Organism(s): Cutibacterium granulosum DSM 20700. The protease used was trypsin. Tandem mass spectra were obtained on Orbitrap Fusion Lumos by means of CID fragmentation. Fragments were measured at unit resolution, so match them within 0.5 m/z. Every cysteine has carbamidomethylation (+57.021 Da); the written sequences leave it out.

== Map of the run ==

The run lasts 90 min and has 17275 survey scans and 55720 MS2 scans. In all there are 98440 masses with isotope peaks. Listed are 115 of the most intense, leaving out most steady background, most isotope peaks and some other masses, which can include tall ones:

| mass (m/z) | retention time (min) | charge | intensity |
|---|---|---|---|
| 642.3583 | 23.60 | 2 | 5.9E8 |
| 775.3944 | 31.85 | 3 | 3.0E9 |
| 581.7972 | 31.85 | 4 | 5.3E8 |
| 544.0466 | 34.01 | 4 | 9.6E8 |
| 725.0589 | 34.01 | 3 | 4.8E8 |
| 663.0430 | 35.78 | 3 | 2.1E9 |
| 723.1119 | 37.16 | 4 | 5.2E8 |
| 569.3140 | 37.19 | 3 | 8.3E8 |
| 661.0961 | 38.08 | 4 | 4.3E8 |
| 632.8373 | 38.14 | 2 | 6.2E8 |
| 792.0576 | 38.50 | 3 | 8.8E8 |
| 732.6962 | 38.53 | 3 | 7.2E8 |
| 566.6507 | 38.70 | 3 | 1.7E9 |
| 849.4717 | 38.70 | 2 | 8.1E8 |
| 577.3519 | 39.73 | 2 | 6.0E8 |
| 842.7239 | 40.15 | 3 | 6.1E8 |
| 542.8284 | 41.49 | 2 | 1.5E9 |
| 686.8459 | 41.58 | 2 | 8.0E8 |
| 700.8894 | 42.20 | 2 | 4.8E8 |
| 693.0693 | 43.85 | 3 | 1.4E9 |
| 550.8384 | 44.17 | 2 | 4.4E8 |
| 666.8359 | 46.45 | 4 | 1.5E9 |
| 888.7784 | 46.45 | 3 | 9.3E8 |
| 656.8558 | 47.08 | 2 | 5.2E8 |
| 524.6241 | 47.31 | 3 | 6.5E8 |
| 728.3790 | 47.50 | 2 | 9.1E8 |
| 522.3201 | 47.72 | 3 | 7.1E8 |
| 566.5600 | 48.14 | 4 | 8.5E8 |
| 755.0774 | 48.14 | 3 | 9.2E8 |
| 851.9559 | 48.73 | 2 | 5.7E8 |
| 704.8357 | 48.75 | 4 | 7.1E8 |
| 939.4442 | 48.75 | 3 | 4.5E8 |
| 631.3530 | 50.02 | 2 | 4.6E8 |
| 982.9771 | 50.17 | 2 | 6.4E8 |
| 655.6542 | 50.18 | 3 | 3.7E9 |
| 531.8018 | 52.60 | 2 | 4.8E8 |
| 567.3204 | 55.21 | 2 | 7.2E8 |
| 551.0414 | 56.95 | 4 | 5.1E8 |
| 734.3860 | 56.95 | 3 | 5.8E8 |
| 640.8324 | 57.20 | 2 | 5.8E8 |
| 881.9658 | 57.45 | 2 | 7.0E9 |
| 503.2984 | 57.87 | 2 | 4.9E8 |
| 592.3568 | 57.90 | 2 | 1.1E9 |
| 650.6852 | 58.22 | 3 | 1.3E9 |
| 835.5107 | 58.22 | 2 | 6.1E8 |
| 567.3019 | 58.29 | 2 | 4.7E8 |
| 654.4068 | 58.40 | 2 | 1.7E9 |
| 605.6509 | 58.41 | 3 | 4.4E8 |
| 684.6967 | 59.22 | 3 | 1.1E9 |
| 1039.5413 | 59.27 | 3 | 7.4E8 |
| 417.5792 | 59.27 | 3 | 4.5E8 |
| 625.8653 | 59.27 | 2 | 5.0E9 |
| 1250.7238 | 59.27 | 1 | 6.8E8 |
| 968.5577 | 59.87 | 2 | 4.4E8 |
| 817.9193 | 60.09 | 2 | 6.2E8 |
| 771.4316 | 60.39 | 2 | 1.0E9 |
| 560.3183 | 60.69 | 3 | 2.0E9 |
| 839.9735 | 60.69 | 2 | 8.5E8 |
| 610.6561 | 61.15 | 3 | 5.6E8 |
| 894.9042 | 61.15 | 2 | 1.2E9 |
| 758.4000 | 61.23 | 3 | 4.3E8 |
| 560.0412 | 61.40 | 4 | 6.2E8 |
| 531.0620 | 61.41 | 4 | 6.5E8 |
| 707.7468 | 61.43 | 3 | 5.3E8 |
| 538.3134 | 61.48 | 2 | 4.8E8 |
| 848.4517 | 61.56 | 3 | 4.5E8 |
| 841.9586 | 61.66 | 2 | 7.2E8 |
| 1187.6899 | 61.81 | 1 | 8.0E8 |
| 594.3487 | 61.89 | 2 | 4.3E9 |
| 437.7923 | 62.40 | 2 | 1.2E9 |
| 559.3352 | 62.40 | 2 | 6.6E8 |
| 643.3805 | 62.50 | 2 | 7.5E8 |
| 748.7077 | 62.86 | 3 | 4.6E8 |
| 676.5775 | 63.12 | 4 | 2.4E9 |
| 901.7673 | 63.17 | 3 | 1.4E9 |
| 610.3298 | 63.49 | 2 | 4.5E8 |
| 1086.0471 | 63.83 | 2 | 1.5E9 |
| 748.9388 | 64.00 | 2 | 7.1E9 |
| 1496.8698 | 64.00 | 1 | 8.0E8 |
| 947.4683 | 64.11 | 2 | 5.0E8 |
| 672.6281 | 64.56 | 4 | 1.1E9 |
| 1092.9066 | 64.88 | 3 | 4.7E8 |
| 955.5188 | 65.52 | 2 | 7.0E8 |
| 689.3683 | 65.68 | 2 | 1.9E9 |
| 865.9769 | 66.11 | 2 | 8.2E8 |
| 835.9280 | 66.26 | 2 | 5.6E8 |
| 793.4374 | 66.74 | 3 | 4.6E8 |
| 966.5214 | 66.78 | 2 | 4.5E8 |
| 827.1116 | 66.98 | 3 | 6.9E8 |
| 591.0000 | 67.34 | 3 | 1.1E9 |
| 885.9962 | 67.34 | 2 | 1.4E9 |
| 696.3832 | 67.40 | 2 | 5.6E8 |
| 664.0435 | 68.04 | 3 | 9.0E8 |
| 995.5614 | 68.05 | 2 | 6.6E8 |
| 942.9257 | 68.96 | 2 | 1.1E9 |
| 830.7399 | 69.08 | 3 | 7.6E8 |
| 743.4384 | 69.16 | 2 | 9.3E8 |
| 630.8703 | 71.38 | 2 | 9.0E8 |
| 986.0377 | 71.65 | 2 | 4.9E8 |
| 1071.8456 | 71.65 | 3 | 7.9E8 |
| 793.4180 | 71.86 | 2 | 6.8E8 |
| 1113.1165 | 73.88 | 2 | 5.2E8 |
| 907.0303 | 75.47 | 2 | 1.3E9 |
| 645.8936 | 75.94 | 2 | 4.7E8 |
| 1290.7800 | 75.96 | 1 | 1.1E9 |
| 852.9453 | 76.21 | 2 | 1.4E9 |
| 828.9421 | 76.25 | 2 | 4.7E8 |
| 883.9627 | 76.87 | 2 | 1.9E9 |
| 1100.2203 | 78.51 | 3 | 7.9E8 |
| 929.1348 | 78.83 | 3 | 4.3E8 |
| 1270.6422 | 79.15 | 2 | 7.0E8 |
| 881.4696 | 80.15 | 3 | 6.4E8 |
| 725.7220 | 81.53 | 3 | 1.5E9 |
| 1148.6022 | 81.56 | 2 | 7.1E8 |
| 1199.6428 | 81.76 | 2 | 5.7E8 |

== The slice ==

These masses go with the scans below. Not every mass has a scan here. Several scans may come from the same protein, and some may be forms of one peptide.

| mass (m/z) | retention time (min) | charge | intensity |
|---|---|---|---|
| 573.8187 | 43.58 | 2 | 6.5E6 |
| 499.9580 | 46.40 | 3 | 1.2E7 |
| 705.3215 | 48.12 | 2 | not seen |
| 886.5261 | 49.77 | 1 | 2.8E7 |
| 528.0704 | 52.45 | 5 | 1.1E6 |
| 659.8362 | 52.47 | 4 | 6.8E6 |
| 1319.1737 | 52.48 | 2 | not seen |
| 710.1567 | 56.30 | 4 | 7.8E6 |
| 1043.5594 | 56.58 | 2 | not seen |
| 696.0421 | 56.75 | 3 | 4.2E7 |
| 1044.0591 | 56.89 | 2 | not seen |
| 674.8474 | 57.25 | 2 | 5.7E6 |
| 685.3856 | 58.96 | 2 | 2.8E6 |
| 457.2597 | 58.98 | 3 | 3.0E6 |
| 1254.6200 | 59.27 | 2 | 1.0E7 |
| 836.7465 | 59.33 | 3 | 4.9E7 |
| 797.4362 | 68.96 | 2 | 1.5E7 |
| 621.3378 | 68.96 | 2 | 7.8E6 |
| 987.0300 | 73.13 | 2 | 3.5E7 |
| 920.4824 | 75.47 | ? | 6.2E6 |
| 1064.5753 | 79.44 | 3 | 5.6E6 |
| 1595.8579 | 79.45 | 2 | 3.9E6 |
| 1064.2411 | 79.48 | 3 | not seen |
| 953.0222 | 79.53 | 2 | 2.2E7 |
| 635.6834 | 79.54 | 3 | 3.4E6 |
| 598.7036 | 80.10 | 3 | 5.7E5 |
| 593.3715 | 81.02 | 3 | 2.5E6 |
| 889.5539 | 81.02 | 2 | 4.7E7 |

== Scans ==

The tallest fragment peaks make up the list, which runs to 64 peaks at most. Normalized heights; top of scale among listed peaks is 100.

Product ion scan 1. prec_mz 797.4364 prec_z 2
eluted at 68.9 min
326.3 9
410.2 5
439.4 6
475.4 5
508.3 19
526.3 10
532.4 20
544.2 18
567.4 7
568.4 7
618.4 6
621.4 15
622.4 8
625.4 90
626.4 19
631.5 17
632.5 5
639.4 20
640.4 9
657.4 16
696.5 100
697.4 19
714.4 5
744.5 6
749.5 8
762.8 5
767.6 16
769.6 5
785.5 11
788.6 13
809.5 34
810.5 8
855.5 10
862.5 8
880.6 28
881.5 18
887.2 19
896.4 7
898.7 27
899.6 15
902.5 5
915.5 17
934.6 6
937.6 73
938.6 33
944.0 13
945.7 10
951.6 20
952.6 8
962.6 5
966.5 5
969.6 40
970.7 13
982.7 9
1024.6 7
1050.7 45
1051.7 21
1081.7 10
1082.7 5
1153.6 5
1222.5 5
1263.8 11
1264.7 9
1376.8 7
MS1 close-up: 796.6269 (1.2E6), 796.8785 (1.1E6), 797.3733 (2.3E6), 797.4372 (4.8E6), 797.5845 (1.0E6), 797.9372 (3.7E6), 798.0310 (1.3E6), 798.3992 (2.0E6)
Leading candidate: TTQGGVLGALAPYFAK [confident]
Protein: PTS sugar transporter subunit IIA (H641_07407, U1F8M4)
Peaks accounted for: b6-H2O+ 526.3, b6+ 544.2, y5+ 625.4, y5+ isotope 626.4, b7-H2O+ 639.4, b7+ 657.4, y6+ 696.5, b8+ 714.4, b9+ 785.5, prec-H2O++ 788.6, y7+ 809.5, y7+ isotope 810.5, y8-H2O+ 862.5, y8+ 880.6, b10+ 898.7, b10+ isotope 899.6, y9+ 937.6, y9+ isotope 938.6, b11-H2O+ 951.6, b11+ 969.6, b11+ isotope 970.7, y10+ 1050.7, y10+ isotope 1051.7, y13+ 1263.8, y13+ isotope 1264.7, b14+ 1376.8

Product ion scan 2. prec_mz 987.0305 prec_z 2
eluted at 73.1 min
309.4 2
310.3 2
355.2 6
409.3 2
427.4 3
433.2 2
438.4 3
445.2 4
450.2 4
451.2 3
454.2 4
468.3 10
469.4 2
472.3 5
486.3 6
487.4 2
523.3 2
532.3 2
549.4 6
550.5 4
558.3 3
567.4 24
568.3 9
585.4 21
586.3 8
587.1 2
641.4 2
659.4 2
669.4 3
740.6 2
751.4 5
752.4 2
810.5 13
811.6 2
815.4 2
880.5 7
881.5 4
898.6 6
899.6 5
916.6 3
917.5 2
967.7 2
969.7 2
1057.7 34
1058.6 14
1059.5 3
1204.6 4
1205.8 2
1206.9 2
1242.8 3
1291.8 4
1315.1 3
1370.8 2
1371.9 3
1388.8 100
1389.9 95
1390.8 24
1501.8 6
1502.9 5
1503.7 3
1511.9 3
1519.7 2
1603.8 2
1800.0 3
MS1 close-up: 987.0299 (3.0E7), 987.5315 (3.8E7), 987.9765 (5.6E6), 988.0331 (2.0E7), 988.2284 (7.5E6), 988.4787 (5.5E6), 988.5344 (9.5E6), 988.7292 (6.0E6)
Leading candidate: LVSATLPSFPWDTIAQAR [confident]
Protein: Aminotransferase (L860_08085, A0A9X5R2K0)
Peaks accounted for: y4-H2O+ 427.4, y4+ 445.2, b5-H2O+ 454.2, b5+ 472.3, y5+ 558.3, b6-H2O+ 567.4, b6-H2O+ isotope 568.3, b6+ 585.4, b6+ isotope 586.3, y6-H2O+ 641.4, y6+ 659.4, b9-H2O+ 898.6, b9+ 916.6, b9+ isotope 917.5, y9+ 1057.7, y9+ isotope 1058.6, y10+ 1204.6, y10+ isotope 1205.8, y11+ 1291.8, y12-H2O+ 1370.8, y12+ 1388.8, y12+ isotope 1389.9, y13+ 1501.8, y13+ isotope 1502.9

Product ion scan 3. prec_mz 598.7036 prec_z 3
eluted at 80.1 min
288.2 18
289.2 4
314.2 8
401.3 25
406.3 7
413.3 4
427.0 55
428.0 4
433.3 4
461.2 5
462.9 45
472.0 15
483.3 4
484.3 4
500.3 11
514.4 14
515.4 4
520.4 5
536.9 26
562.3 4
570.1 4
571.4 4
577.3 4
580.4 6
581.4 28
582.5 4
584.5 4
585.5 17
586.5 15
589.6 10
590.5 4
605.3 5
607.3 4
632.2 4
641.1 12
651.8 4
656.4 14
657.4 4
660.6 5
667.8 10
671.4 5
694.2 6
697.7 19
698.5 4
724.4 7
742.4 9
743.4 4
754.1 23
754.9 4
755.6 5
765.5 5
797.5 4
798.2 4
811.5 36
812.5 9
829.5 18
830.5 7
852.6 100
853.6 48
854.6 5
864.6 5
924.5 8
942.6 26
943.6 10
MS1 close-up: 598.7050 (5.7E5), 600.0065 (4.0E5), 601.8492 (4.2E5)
Leading candidate: SLM(ox)LPIASLPVAALLLR [confident]
Protein: PTS sugar transporter subunit IIA (H641_07407, U1F8M4)
Peaks accounted for: y2+ 288.2, y3+ 401.3, y8++ 427.0, b4+ 461.2, b9-H2O++ 462.9, b9++ 472.0, y4+ 514.4, y4+ isotope 515.4, y5+ 585.5, b12++ 605.3, b13++ 641.1, y6+ 656.4, y6+ isotope 657.4, y13++ 667.8, b6+ 671.4, b14++ 697.7, b7+ 742.4, b7+ isotope 743.4, b15++ 754.1, y7+ 755.6, b8-H2O+ 811.5, b8-H2O+ isotope 812.5, b8+ 829.5, b8+ isotope 830.5, y8+ 852.6, y8+ isotope 853.6, b9-H2O+ 924.5, b9+ 942.6, b9+ isotope 943.6

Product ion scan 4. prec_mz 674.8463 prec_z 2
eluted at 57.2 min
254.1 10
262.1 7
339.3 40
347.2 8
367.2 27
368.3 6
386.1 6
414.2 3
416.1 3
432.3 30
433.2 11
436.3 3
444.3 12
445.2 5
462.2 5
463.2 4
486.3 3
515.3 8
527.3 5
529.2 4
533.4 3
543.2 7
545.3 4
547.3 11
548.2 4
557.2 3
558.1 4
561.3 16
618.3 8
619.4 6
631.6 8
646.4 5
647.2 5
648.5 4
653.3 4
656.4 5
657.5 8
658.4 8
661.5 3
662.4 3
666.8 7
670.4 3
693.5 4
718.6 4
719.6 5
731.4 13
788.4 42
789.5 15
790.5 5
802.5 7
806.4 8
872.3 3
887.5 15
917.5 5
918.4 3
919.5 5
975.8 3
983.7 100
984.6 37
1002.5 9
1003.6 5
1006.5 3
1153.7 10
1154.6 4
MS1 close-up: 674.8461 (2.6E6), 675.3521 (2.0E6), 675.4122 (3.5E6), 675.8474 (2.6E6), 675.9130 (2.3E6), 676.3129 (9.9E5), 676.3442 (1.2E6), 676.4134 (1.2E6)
Leading candidate: FGAADVLGADGLSR [confident]
Protein: PTS sugar transporter subunit IIA (H641_07407, U1F8M4)
Peaks accounted for: y2+ 262.1, b4+ 347.2, y4-H2O+ 414.2, y4+ 432.3, y4+ isotope 433.2, b5-H2O+ or y9++ 444.3, b5+ 462.2, a6+ 533.4, b6-H2O+ 543.2, y5+ 547.3, y5+ isotope 548.2, b6+ 561.3, y6+ 618.3, a7+ 646.4, b7-H2O+ 656.4, b8+ 731.4, y8+ 788.4, y8+ isotope 789.5, b9+ 802.5, y9+ 887.5, b10+ 917.5, b10+ isotope 918.4, y10+ 1002.5, y10+ isotope 1003.6

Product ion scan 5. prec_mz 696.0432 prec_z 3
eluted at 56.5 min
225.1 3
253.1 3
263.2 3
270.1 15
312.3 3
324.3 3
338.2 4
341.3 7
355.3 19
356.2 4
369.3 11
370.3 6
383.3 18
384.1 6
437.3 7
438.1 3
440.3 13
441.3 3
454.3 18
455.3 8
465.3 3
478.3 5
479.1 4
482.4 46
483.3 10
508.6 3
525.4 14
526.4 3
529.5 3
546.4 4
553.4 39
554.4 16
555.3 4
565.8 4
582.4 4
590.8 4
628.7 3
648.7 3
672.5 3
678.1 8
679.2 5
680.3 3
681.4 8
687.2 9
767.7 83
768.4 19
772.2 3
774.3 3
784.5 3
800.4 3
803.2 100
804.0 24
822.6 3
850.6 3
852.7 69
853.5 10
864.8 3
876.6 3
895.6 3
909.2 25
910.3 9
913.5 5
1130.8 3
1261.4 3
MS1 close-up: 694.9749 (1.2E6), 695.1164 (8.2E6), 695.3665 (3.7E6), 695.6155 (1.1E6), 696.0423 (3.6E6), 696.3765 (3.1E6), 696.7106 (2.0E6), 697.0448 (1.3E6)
Leading candidate: LGVLVAPGDFYVAGTSQHVR [fairly confident]
Protein: Aminotransferase (L860_08085, A0A9X5R2K0)
Peaks accounted for: b3+ 270.1, a4+ 355.3, b4+ 383.3, b4+ isotope 384.1, a5+ 454.3, b5+ 482.4, b5+ isotope 483.3, a6+ 525.4, b6+ 553.4, b6+ isotope 554.4, y14++ 767.7, y7+ 784.5, y15++ 803.2, b9+ 822.6, y16++ 852.7, y17++ 909.2

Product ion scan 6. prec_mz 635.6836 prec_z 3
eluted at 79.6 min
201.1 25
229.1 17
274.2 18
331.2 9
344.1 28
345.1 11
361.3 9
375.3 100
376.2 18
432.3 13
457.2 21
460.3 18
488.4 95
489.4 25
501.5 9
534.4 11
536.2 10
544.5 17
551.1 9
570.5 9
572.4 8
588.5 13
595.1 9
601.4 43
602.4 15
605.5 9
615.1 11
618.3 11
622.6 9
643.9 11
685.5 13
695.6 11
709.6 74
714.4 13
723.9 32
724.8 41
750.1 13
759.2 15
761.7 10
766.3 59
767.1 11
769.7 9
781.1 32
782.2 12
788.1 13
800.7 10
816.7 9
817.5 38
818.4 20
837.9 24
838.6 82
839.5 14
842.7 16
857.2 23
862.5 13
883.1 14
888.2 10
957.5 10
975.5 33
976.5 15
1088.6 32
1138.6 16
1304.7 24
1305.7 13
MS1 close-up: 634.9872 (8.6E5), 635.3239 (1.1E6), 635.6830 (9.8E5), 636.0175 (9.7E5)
Leading candidate: AGFLAGDETLISELLTVR [confident]
Protein: Aminotransferase (L860_08085, A0A9X5R2K0)
Peaks accounted for: y2+ 274.2, y3+ 375.3, y3+ isotope 376.2, b5+ 460.3, y4+ or b10++ 488.4, b12++ 588.5, y5+ 601.4, y5+ isotope 602.4, b13-H2O++ 643.9, b14++ 709.6, y13-H2O++ 714.4, y13++ 723.9, y14-H2O++ 750.1, y14++ 759.2, b15++ 766.3, b16++ 816.7, y7+ 817.5, y7+ isotope 818.4, b17-H2O++ 857.2, b9+ 862.5, b10+ 975.5, b10+ isotope 976.5, b11+ 1088.6, b13+ 1304.7, b13+ isotope 1305.7

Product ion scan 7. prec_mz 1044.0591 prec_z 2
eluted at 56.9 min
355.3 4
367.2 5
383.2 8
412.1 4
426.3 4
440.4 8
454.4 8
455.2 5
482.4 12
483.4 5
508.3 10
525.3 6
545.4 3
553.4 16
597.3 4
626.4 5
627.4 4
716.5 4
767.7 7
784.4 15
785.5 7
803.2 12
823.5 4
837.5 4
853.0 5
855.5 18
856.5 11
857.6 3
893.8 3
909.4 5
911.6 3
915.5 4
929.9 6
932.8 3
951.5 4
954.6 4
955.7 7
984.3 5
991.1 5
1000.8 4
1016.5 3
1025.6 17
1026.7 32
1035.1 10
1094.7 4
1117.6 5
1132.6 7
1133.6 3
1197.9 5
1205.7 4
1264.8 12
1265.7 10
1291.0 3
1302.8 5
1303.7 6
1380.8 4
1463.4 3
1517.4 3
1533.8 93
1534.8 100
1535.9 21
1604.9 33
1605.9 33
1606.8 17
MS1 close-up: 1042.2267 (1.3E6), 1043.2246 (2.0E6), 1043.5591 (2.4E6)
Leading candidate: LGVLVAPGDFYVAGTSQHVR isolated at M+1 [fairly confident]; or LGVLVAPGDFYVAGTSQ(deam)HVR [doubtful]
Deamidation and a 13C precursor both add about 1 Da.
Protein: Aminotransferase (L860_08085, A0A9X5R2K0)
Peaks accounted for under the best match: a4+ 355.3, b4+ 383.2, a5+ 454.4, b5+ 482.4, b5+ isotope 483.4, b6+ 553.4, y5+ 626.4, y7+ 784.4, y7+ isotope 785.5, y15++ 803.2, y8-H2O+ 837.5, y8+ 855.5, y8+ isotope 856.5, b10-H2O+ 951.5, y9+ 954.6, y10+ 1117.6, b11+ 1132.6, b11+ isotope 1133.6, y11+ 1264.8, y11+ isotope 1265.7, b13+ 1302.8, y14+ 1533.8, y14+ isotope 1534.8, y15+ 1604.9, y15+ isotope 1605.9

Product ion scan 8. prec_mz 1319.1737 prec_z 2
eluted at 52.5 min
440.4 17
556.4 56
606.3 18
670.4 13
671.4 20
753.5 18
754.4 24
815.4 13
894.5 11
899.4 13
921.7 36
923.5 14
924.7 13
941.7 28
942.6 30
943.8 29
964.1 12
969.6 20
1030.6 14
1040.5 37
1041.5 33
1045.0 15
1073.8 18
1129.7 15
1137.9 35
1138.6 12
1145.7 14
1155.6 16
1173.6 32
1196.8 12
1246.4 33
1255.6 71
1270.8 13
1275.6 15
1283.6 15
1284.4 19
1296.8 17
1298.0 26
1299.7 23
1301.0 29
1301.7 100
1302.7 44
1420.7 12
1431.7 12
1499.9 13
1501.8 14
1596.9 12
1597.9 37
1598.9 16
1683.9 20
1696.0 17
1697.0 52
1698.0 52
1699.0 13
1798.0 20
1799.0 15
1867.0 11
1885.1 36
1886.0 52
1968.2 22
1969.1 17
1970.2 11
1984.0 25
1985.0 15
Leading candidate: KHSGLMVSTPVSAAMVAALDDDGHVK isolated at M+1 [fairly confident]
Protein: Aminotransferase (L860_08085, A0A9X5R2K0)
Peaks accounted for: y4+ 440.4, y6+ 670.4, y13++ 671.4, b7+ 753.5, y18++ 899.4, b9-H2O+ 923.5, b9+ 941.7, y19++ 942.6, y9+ 969.6, y10+ 1040.5, b11+ 1137.9, a12+ 1196.8, y12+ 1270.8, y15+ 1499.9, b16+ 1596.9, y17+ 1696.0, y19-NH3+ 1867.0

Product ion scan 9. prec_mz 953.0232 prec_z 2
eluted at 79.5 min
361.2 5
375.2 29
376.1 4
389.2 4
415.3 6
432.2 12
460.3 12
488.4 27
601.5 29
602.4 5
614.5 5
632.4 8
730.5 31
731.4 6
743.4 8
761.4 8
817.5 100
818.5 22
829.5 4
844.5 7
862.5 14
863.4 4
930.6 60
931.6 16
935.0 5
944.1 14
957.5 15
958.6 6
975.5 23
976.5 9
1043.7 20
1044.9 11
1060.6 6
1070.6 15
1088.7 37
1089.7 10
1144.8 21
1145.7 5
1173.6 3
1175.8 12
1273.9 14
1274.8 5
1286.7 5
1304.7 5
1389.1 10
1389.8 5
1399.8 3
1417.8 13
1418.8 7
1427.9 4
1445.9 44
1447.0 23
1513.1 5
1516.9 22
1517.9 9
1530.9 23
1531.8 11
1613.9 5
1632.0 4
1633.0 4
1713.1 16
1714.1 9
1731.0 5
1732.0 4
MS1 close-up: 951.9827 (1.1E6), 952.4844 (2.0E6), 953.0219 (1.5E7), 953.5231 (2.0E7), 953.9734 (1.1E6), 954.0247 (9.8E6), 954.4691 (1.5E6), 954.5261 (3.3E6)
Same neutral mass as scan 6, in a different charge state and at about the same time. Recurring here: scan 6's b5+, b9+, b10+, b11+, b13+, y3+, y5+ and y7+.
Leading candidate: AGFLAGDETLISELLTVR [confident]
Protein: Aminotransferase (L860_08085, A0A9X5R2K0)
Peaks accounted for: a4+ 361.2, y3+ 375.2, y3+ isotope 376.1, b4+ 389.2, a5+ 432.2, b5+ 460.3, y4+ 488.4, y5+ 601.5, y5+ isotope 602.4, b7-H2O+ 614.5, b7+ 632.4, y6+ 730.5, y6+ isotope 731.4, b8-H2O+ 743.4, b8+ 761.4, y7+ 817.5, y7+ isotope 818.5, b9-H2O+ 844.5, b9+ 862.5, b9+ isotope 863.4, y8+ 930.6, y8+ isotope 931.6, prec-H2O++ 944.1, b10-H2O+ 957.5, b10-H2O+ isotope 958.6, b10+ 975.5, b10+ isotope 976.5, y9+ 1043.7, y9+ isotope 1044.9, a11+ 1060.6, b11-H2O+ 1070.6, b11+ 1088.7, b11+ isotope 1089.7, y10+ 1144.8, y10+ isotope 1145.7, y11+ 1273.9, y11+ isotope 1274.8, b13-H2O+ 1286.7, b13+ 1304.7, a14+ 1389.8, b14-H2O+ 1399.8, b14+ 1417.8, b14+ isotope 1418.8, y13-H2O+ 1427.9, y13+ 1445.9, y13+ isotope 1447.0, y14+ 1516.9, y14+ isotope 1517.9, b15+ 1530.9, b15+ isotope 1531.8, b16-H2O+ 1613.9, b16+ 1632.0, b16+ isotope 1633.0, b17-H2O+ 1713.1, b17-H2O+ isotope 1714.1, b17+ 1731.0, b17+ isotope 1732.0

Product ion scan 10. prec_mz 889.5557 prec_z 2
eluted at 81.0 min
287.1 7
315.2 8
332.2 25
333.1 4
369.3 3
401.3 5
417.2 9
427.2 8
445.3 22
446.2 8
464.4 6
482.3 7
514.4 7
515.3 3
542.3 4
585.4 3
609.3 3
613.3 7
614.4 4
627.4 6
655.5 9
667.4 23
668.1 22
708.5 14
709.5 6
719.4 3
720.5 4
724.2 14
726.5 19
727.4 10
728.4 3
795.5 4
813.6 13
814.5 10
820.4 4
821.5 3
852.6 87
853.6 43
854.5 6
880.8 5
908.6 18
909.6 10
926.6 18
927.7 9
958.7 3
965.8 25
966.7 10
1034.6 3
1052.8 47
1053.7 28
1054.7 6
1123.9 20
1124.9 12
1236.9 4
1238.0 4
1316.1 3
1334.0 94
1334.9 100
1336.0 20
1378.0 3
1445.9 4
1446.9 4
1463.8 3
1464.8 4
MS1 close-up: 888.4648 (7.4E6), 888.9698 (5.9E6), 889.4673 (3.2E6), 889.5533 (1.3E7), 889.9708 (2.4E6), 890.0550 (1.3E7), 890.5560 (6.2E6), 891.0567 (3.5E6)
Against scan 3, the neutral mass is about 15.99 Da lighter. The peaks in common include scan 3's y3+, y5+, y8+ and y13++. Moved by the same mass: scan 3's b4+ to 445.3, b6+ to 655.5, b7+ to 726.5, b8+ to 813.6, b9+ to 926.6.
Leading candidate: SLMLPIASLPVAALLLR [confident]
Protein: PTS sugar transporter subunit IIA (H641_07407, U1F8M4)
Peaks accounted for: b3-NH3+ 315.2, b3+ 332.2, y3+ 401.3, a4+ 417.2, b4-H2O+ 427.2, b4+ 445.3, b4+ isotope 446.2, b5+ 542.3, y5+ 585.4, a6+ 627.4, b6+ 655.5, y13++ 667.4, b7-H2O+ 708.5, y14++ 724.2, b7+ 726.5, b7+ isotope 727.4, b8-H2O+ 795.5, b8+ 813.6, y8+ 852.6, y8+ isotope 853.6, prec-H2O++ 880.8, b9-H2O+ 908.6, b9-H2O+ isotope 909.6, b9+ 926.6, b9+ isotope 927.7, y9+ 965.8, y9+ isotope 966.7, y10+ 1052.8, y10+ isotope 1053.7, y11+ 1123.9, y11+ isotope 1124.9, y12+ 1236.9, y12+ isotope 1238.0, y13+ 1334.0, b14+ 1378.0, y14+ 1446.9

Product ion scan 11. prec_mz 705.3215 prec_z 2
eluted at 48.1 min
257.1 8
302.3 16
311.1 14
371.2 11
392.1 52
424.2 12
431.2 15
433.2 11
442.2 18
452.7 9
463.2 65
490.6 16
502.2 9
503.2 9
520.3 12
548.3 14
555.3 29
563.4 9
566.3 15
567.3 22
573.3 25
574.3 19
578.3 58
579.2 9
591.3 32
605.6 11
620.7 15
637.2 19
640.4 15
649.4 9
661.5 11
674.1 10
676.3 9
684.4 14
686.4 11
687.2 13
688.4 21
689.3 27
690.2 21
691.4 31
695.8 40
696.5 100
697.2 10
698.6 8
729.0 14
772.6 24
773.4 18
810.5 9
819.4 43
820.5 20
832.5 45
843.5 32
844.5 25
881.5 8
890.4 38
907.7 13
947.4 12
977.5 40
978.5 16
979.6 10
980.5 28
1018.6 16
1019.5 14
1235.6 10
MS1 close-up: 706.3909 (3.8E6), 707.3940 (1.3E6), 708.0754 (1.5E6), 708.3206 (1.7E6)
Leading candidate: GIMMSALQDAGCR [confident]
Protein: Aminotransferase (L860_08085, A0A9X5R2K0)
Peaks accounted for: b3+ 302.3, y3+ 392.1, b4+ 433.2, y4+ 463.2, b5-H2O+ 502.2, b5+ 520.3, b6-H2O+ 573.3, y5+ 578.3, y5+ isotope 579.2, b6+ 591.3, b7-H2O+ 686.4, y6-NH3+ 689.3, prec-H2O++ 696.5, y7+ 819.4, y7+ isotope 820.5, b8+ 832.5, y8+ 890.4, b9+ 947.4, y9+ 977.5, y9+ isotope 978.5, b10+ 1018.6, b12+ 1235.6

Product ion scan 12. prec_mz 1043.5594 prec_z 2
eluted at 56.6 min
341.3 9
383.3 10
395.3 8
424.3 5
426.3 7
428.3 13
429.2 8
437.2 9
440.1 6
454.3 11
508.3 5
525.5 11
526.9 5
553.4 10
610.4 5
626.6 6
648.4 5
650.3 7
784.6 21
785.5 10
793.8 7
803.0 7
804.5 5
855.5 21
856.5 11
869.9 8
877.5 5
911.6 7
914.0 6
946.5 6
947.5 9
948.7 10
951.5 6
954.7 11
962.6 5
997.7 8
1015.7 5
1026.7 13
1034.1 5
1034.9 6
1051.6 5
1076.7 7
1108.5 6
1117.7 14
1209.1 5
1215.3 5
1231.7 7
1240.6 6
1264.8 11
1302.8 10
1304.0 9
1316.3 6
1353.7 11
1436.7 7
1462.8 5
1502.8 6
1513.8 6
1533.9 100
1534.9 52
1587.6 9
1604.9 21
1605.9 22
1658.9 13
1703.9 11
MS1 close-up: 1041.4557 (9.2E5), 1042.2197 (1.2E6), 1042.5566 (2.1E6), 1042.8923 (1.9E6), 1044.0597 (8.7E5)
The same neutral mass as scan 5, at another charge and at about the same time. Shared peaks include that scan's b4+, b6+, y7+ and y15++.
Leading candidate: LGVLVAPGDFYVAGTSQHVR [confident]
Protein: Aminotransferase (L860_08085, A0A9X5R2K0)
Peaks accounted for: b4+ 383.3, a6+ 525.5, b6+ 553.4, y5+ 626.6, y7+ 784.6, y7+ isotope 785.5, y15++ 803.0, b9-H2O+ 804.5, y8+ 855.5, y8+ isotope 856.5, b10-H2O+ 951.5, y9+ 954.7, y10+ 1117.7, b12+ 1231.7, y11+ 1264.8, b13+ 1302.8, b13+ isotope 1304.0, y13+ 1436.7, y14+ 1533.9, y14+ isotope 1534.9, y15+ 1604.9, y15+ isotope 1605.9, b17-NH3+ 1658.9, y16+ 1703.9

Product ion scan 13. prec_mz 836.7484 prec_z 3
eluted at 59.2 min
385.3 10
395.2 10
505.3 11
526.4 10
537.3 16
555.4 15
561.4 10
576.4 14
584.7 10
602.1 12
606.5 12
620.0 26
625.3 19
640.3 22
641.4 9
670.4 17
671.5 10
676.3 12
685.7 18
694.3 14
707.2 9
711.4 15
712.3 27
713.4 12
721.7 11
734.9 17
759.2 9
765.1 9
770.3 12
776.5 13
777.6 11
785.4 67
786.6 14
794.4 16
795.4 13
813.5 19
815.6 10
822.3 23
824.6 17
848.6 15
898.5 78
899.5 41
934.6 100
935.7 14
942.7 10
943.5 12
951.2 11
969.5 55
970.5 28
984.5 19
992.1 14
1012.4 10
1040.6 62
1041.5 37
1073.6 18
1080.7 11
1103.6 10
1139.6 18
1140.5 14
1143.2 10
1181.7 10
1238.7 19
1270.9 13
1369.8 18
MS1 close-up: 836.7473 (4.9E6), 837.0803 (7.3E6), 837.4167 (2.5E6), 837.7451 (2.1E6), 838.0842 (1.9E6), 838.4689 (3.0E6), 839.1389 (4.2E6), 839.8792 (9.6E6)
Leading candidate: HSGLMVSTPVSAAMVAALDDDGHVK [confident]
Protein: Aminotransferase (L860_08085, A0A9X5R2K0)
Peaks accounted for: b4+ 395.2, b5+ 526.4, y5+ 555.4, b12++ 584.7, b13++ 620.0, b6+ 625.3, y6+ 670.4, b14++ 685.7, y14++ 707.2, b7+ 712.3, b7+ isotope 713.4, b15++ 734.9, y7+ 785.4, y7+ isotope 786.6, b8+ 813.5, y17++ 848.6, y8+ 898.5, y8+ isotope 899.5, y19++ 942.7, y9+ 969.5, y9+ isotope 970.5, y20++ 992.1, y10+ 1040.6, y10+ isotope 1041.5, y11+ 1139.6, y11+ isotope 1140.5, b24++ 1181.7, b13+ 1238.7, b14+ 1369.8

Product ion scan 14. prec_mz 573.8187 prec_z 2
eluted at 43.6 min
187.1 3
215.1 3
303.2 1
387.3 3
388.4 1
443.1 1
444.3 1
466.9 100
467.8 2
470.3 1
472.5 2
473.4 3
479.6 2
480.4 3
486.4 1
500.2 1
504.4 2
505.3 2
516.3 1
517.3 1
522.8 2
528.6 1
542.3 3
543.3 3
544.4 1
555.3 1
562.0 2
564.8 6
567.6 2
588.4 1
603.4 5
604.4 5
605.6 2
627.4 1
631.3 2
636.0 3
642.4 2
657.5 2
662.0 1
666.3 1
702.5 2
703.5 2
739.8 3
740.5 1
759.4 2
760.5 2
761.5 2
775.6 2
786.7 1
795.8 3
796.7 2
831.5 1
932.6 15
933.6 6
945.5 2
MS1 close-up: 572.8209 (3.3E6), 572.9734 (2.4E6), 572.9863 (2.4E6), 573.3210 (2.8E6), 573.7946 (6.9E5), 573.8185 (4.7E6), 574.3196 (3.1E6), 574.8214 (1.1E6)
Leading candidate: TIPGFSQLQR [leaning]
Protein: PTS sugar transporter subunit IIA (H641_07407, U1F8M4), if the peptide is right
Peaks accounted for: a2+ 187.1, b2+ 215.1, y8++ 466.9, prec-H2O++ 564.8, b6+ 603.4, y5+ 631.3, a7+ 703.5, y6-H2O+ 760.5, y8+ 932.6, y8+ isotope 933.6

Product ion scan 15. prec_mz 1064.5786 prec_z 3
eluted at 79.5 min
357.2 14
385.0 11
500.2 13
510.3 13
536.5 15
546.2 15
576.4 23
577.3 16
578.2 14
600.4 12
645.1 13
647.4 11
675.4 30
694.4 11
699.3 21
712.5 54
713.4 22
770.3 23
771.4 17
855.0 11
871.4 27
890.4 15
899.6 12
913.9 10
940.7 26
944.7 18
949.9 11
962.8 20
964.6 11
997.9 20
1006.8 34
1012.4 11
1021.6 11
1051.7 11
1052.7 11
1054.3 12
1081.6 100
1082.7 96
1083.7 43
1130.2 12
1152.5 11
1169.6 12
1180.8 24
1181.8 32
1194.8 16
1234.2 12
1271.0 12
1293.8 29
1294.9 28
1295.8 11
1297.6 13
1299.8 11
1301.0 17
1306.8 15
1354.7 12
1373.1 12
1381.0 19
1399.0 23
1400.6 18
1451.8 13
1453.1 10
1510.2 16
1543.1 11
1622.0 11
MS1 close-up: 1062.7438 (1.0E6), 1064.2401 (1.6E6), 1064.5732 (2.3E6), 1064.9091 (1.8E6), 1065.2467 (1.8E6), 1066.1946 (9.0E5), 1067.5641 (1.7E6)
Leading candidate: ELVAWLPTQLGLSSDSTVIVPITAYPTYR isolated at M+1 [leaning]; or ELVAWLPTQ(deam)LGLSSDSTVIVPITAYPTYR [doubtful]
Deamidation and a 13C precursor both add about 1 Da.
Protein: Aminotransferase (L860_08085, A0A9X5R2K0)
Peaks accounted for under the best match: y4+ 536.5, y11++ 647.4, b6-H2O+ 694.4, y5+ 699.3, b6+ 712.5, b6+ isotope 713.4, y6+ 770.3, y7+ 871.4, b18-H2O++ 940.7, b18++ 949.9, b9-NH3+ 1021.6, y9+ 1081.6, y10+ 1180.8, y11+ 1293.8, y11+ isotope 1294.9

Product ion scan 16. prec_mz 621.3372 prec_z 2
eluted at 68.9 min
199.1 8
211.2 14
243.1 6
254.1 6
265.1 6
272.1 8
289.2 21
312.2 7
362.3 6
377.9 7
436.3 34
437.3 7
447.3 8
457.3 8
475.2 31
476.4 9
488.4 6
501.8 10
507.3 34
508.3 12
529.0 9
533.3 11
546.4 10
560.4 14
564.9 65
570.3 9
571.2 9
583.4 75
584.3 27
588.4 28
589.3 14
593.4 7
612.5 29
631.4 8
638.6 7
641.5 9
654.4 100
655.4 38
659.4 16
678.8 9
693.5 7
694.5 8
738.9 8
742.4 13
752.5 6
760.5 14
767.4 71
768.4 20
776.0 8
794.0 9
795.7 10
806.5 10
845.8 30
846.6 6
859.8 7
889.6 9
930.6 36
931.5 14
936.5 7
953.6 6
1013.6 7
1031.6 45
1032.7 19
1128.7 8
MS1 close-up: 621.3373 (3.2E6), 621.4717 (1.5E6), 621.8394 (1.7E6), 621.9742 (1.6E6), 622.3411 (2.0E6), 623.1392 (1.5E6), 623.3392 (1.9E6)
Leading candidate: LPTYLAFFGGR [confident]
Protein: PTS sugar transporter subunit IIA (H641_07407, U1F8M4)
Peaks accounted for: b2+ 211.2, y3-NH3+ 272.1, y3+ 289.2, b3+ 312.2, y4+ 436.3, y4+ isotope 437.3, a4+ 447.3, b4-H2O+ 457.3, b4+ 475.2, b4+ isotope 476.4, y9-H2O++ 507.3, a5+ 560.4, y10++ 564.9, b5-H2O+ 570.3, y5+ 583.4, y5+ isotope 584.3, b5+ 588.4, b5+ isotope 589.3, prec-H2O++ 612.5, a6+ 631.4, b6-H2O+ 641.5, y6+ 654.4, y6+ isotope 655.4, b6+ 659.4, y7+ 767.4, y7+ isotope 768.4, b7+ 806.5, y8+ 930.6, y8+ isotope 931.5, b8-NH3+ 936.5, b8+ 953.6, y9-H2O+ 1013.6, y9+ 1031.6, y9+ isotope 1032.7, y10+ 1128.7

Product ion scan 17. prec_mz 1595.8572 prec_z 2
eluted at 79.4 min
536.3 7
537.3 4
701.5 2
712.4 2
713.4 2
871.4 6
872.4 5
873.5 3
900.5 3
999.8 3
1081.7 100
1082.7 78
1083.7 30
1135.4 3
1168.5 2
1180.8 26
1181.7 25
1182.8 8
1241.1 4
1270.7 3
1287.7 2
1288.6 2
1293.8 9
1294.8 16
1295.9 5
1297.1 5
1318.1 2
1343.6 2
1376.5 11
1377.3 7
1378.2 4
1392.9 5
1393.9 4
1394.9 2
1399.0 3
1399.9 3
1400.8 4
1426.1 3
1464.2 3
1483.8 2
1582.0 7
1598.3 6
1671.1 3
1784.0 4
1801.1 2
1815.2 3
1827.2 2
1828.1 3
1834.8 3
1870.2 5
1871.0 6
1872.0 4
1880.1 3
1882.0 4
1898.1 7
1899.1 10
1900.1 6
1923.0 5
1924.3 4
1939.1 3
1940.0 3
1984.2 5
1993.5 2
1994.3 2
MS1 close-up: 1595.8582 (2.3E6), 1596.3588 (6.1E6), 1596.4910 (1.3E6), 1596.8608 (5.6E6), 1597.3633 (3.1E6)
Leading candidate: ELVAWLPTQLGLSSDSTVIVPITAYPTYR [fairly confident]
Protein: Aminotransferase (L860_08085, A0A9X5R2K0)
Peaks accounted for: y4+ 536.3, b6+ 712.4, y7+ 871.4, y9+ 1081.7, y9+ isotope 1082.7, y10+ 1180.8, y11+ 1293.8, y12+ 1392.9, y12+ isotope 1393.9, b18-H2O+ 1880.1, b18+ 1898.1

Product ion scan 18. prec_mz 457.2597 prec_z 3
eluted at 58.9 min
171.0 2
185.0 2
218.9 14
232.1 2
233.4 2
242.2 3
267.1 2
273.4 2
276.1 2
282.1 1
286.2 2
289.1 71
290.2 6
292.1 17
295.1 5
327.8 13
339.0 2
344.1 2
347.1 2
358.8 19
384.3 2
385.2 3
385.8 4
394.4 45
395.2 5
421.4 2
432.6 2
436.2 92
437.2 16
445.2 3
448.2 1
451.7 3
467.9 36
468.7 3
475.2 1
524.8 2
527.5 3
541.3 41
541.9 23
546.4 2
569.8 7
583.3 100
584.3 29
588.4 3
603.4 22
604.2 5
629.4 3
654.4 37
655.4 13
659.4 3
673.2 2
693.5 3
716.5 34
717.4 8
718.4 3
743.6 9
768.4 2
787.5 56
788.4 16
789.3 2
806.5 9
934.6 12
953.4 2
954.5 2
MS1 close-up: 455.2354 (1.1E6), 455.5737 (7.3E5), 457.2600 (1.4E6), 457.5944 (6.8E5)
Against scan 16, this peptide measures about 128.10 Da heavier. Shared peaks include scan 16's y3+, y4+, y5+ and y6+. Shifted by that mass: scan 16's b4+ to 603.4 (b5+ here), b5+ to 716.5 (b6+ here), b6+ to 787.5 (b7+ here), b7+ to 934.6 (b8+ here).
Leading candidate: KLPTYLAFFGGR [confident]
Protein: PTS sugar transporter subunit IIA (H641_07407, U1F8M4)
Peaks accounted for: y4++ 218.9, y2+ 232.1, b2+ 242.2, y3+ 289.1, y5++ 292.1, y6++ 327.8, b6++ 358.8, b7-H2O++ 385.2, b7++ 394.4, y4+ 436.2, y4+ isotope 437.2, b8++ 467.9, b9++ 541.3, b10++ 569.8, y5+ 583.3, y5+ isotope 584.3, b5+ 603.4, y6+ 654.4, y6+ isotope 655.4, b6+ 716.5, b6+ isotope 717.4, b7+ 787.5, b7+ isotope 788.4, b8+ 934.6

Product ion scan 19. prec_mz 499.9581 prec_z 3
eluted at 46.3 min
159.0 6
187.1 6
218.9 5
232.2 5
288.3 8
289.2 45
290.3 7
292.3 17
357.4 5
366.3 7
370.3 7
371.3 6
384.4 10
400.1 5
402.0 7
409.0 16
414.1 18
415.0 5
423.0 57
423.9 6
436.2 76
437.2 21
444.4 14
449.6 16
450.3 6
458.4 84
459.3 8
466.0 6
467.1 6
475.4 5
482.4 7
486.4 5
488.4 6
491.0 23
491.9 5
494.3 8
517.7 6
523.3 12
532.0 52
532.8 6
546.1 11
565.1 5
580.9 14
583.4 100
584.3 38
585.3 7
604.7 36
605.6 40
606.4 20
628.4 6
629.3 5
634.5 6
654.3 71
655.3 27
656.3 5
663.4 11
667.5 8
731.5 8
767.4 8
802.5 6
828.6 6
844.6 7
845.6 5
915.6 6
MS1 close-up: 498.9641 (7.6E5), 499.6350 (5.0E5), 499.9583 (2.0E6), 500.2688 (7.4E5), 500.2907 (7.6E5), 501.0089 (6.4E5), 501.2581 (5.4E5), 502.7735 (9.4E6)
Compared with scan 18, the neutral mass is about 128.10 Da heavier. Recurring here: that scan's y2+, y3+, y4+, y5+, y5++ and y6+. Shifted by that mass, divided by the ion's charge: scan 18's b2+ to 370.3 (b3+ here), b5+ to 731.5 (b6+ here), b6+ to 844.6 (b7+ here), b6++ to 423.0 (b7++ here), b7+ to 915.6 (b8+ here).
Leading candidate: KKLPTYLAFFGGR [confident]
Protein: PTS sugar transporter subunit IIA (H641_07407, U1F8M4)
Peaks accounted for: y2+ 232.2, y3+ 289.2, y5++ 292.3, b6++ 366.3, b3+ 370.3, y7++ 384.4, b7++ 423.0, y4+ 436.2, y4+ isotope 437.2, b4-NH3+ 450.3, b8++ 458.4, y8++ 466.0, b9++ 532.0, y5+ 583.4, y5+ isotope 584.3, b10++ 605.6, y6+ 654.3, y6+ isotope 655.3, b6+ 731.5, y7+ 767.4, b7+ 844.6, b8+ 915.6

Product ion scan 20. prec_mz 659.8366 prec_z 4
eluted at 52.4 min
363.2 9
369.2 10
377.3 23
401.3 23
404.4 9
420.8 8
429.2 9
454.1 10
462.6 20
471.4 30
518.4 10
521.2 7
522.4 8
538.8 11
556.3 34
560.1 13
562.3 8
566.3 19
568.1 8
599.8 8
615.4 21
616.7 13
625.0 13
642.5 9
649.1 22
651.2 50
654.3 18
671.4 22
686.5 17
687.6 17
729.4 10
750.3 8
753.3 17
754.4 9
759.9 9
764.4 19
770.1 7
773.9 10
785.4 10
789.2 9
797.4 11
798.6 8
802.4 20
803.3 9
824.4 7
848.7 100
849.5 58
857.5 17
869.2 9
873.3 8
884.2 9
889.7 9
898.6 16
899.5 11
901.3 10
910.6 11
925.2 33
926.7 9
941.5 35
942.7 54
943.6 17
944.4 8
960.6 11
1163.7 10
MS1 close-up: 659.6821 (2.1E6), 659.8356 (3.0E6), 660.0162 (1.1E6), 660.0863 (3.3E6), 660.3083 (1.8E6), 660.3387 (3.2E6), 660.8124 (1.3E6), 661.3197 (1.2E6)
Compared with scan 13, this peptide measures about 128.09 Da heavier. Recurring here: scan 13's y7+, y8+, y17++ and y19++. Moved by the same mass: scan 13's b5+ to 654.3 (b6+ here), b6+ to 753.3 (b7+ here), b8+ to 941.5 (b9+ here).
Leading candidate: KHSGLMVSTPVSAAMVAALDDDGHVK [fairly confident]
Protein: Aminotransferase (L860_08085, A0A9X5R2K0)
Peaks accounted for: b7++ 377.3, b8++ 420.8, b9++ 471.4, y10++ 521.2, y18+++ 599.8, b6+ 654.3, y13++ 671.4, y15++ 750.3, b7+ 753.3, b7+ isotope 754.4, y7+ 785.4, y17++ 848.7, y8+ 898.6, y8+ isotope 899.5, b19++ 926.7, b9+ 941.5, y19++ 942.7

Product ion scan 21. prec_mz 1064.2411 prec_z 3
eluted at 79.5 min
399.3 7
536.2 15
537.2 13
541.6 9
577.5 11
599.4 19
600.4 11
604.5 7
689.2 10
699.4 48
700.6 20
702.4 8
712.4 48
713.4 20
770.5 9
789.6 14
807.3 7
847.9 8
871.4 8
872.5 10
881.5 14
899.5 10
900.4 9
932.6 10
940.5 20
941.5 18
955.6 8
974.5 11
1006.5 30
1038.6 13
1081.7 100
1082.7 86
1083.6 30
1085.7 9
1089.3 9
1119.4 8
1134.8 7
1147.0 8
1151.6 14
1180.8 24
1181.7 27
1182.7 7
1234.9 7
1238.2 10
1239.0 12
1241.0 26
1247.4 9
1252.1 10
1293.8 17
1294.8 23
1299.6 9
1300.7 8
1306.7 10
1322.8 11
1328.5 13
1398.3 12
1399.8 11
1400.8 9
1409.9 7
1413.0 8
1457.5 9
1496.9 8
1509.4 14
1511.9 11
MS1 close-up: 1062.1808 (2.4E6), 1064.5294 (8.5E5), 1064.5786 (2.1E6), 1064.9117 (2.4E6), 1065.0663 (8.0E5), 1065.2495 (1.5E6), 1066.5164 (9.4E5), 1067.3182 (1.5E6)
Same neutral mass as scan 17, at another charge and at about the same time. Shared peaks include scan 17's b6+, y7+ and y9+.
Leading candidate: ELVAWLPTQLGLSSDSTVIVPITAYPTYR [fairly confident]
Protein: Aminotransferase (L860_08085, A0A9X5R2K0)
Peaks accounted for: y9++ 541.6, b5+ 599.4, y5+ 699.4, b6+ 712.4, b6+ isotope 713.4, y6+ 770.5, y7+ 871.4, b18-H2O++ 940.5, b19++ 1006.5, b9+ 1038.6, y9+ 1081.7, y9+ isotope 1082.7, b10-NH3+ 1134.8, b10+ 1151.6, y11+ or a12+ 1293.8, b25++ 1328.5

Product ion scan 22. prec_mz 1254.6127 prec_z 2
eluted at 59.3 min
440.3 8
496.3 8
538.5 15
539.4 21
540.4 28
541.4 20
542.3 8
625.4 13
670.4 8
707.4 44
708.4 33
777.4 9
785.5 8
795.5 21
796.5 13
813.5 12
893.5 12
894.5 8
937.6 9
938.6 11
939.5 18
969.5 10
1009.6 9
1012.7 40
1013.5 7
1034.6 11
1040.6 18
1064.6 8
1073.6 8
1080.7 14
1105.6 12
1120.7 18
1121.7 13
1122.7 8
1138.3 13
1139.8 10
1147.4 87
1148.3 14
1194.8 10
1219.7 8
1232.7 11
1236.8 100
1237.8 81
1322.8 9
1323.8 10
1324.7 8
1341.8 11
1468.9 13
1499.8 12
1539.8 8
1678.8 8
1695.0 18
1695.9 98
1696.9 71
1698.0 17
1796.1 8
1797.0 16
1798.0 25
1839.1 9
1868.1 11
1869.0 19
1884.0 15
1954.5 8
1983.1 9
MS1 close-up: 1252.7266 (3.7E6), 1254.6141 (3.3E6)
Same neutral mass as scan 13, at another charge and at about the same time. Shared peaks include scan 13's b6+, b8+, y6+, y9+, y10+ and y11+.
Leading candidate: HSGLMVSTPVSAAMVAALDDDGHVK [confident]
Protein: Aminotransferase (L860_08085, A0A9X5R2K0)
Peaks accounted for: y4+ 440.3, y5-NH3+ 538.5, b6+ 625.4, y6+ 670.4, b8-H2O+ 795.5, b8-H2O+ isotope 796.5, b8+ 813.5, y9+ 969.5, b10+ 1009.6, y10+ 1040.6, y11+ 1139.8, y13-H2O+ 1323.8, y13+ 1341.8, b15+ 1468.9, y15+ 1499.8, b16+ 1539.8, y17-NH3+ 1678.8, y17+ 1695.9, y17+ isotope 1696.9, y18+ 1797.0, b19+ 1839.1, y19+ 1884.0, y20+ 1983.1

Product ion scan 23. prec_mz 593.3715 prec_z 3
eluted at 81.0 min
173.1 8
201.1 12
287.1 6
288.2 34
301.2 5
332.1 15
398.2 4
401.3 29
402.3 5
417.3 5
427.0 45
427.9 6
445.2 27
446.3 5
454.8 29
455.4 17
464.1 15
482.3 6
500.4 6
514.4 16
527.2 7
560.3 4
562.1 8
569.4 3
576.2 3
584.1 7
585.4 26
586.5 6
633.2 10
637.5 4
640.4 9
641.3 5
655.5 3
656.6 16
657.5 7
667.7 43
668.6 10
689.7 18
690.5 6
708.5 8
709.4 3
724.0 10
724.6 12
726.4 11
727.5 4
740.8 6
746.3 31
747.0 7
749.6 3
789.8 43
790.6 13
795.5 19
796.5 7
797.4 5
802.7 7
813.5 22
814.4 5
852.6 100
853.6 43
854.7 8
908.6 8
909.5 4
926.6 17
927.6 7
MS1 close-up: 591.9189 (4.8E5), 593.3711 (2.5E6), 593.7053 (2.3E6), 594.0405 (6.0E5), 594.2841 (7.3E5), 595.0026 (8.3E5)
Same neutral mass as scan 10, at another charge and at about the same time. Shared peaks include that scan's b7+, b8+, b9+, y3+, y5+, y8+, y13++ and y14++.
Leading candidate: SLMLPIASLPVAALLLR [confident]
Protein: PTS sugar transporter subunit IIA (H641_07407, U1F8M4)
Peaks accounted for: a2+ 173.1, b2+ 201.1, y2+ 288.2, b3+ 332.1, y3+ 401.3, y3+ isotope 402.3, y8++ 427.0, b4+ 445.2, b4+ isotope 446.3, b9-H2O++ 454.8, b9++ 464.1, y4+ 514.4, y5+ 585.4, y5+ isotope 586.5, b13++ 633.2, b6-H2O+ 637.5, b6+ 655.5, y6+ 656.6, y6+ isotope 657.5, y13++ 667.7, b14++ 689.7, b7-H2O+ 708.5, b7-H2O+ isotope 709.4, y14++ 724.0, b7+ 726.4, b7+ isotope 727.5, b15++ 746.3, y15++ 789.8, b8-H2O+ 795.5, b8-H2O+ isotope 796.5, b16++ 802.7, b8+ 813.5, b8+ isotope 814.4, y8+ 852.6, y8+ isotope 853.6, b9+ 926.6, b9+ isotope 927.6

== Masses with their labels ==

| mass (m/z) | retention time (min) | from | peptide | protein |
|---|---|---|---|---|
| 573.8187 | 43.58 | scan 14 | TIPGFSQLQR (uncertain) | PTS sugar transporter subunit IIA (U1F8M4), if the peptide is right |
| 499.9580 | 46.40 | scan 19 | KKLPTYLAFFGGR | PTS sugar transporter subunit IIA (U1F8M4) |
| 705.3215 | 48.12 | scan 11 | GIMMSALQDAGCR | Aminotransferase (A0A9X5R2K0) |
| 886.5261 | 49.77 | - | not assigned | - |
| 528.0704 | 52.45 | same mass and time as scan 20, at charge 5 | KHSGLMVSTPVSAAMVAALDDDGHVK | Aminotransferase (A0A9X5R2K0) |
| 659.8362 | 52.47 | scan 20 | KHSGLMVSTPVSAAMVAALDDDGHVK | Aminotransferase (A0A9X5R2K0) |
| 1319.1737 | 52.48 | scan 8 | KHSGLMVSTPVSAAMVAALDDDGHVK isolated at M+1 | Aminotransferase (A0A9X5R2K0) |
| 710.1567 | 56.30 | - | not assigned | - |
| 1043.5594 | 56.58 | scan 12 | LGVLVAPGDFYVAGTSQHVR | Aminotransferase (A0A9X5R2K0) |
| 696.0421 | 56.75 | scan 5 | LGVLVAPGDFYVAGTSQHVR | Aminotransferase (A0A9X5R2K0) |
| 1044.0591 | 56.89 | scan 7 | LGVLVAPGDFYVAGTSQHVR isolated at M+1 | Aminotransferase (A0A9X5R2K0) |
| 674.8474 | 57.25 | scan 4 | FGAADVLGADGLSR | PTS sugar transporter subunit IIA (U1F8M4) |
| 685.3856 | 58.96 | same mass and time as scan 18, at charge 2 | KLPTYLAFFGGR | PTS sugar transporter subunit IIA (U1F8M4) |
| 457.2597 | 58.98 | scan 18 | KLPTYLAFFGGR | PTS sugar transporter subunit IIA (U1F8M4) |
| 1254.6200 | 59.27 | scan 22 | HSGLMVSTPVSAAMVAALDDDGHVK | Aminotransferase (A0A9X5R2K0) |
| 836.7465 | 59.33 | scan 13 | HSGLMVSTPVSAAMVAALDDDGHVK | Aminotransferase (A0A9X5R2K0) |
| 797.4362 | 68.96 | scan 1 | TTQGGVLGALAPYFAK | PTS sugar transporter subunit IIA (U1F8M4) |
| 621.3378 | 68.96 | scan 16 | LPTYLAFFGGR | PTS sugar transporter subunit IIA (U1F8M4) |
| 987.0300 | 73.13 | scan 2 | LVSATLPSFPWDTIAQAR | Aminotransferase (A0A9X5R2K0) |
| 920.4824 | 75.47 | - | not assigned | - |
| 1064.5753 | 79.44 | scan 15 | ELVAWLPTQLGLSSDSTVIVPITAYPTYR isolated at M+1 (uncertain) | Aminotransferase (A0A9X5R2K0) |
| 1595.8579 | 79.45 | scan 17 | ELVAWLPTQLGLSSDSTVIVPITAYPTYR | Aminotransferase (A0A9X5R2K0) |
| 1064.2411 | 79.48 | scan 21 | ELVAWLPTQLGLSSDSTVIVPITAYPTYR | Aminotransferase (A0A9X5R2K0) |
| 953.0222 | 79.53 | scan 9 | AGFLAGDETLISELLTVR | Aminotransferase (A0A9X5R2K0) |
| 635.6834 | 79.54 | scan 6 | AGFLAGDETLISELLTVR | Aminotransferase (A0A9X5R2K0) |
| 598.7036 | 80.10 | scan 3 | SLM(ox)LPIASLPVAALLLR | PTS sugar transporter subunit IIA (U1F8M4) |
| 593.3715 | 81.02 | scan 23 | SLMLPIASLPVAALLLR | PTS sugar transporter subunit IIA (U1F8M4) |
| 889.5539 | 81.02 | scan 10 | SLMLPIASLPVAALLLR | PTS sugar transporter subunit IIA (U1F8M4) |

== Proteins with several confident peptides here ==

- Scans 1, 3, 4, 10, 16, 18, 19 and 23: 6 peptides of PTS sugar transporter subunit IIA (H641_07407, U1F8M4). These scans cover residues 29-59, 121-136 and 165-177 of its 462 residues. Scan 14 may belong here too.
- Scans 2, 5, 6, 7, 8, 9, 11, 12, 13, 15, 17, 20, 21 and 22: 7 peptides of Aminotransferase (L860_08085, A0A9X5R2K0). These scans cover residues 5-22, 100-128, 240-283, 294-306 and 334-353 of its 377 residues.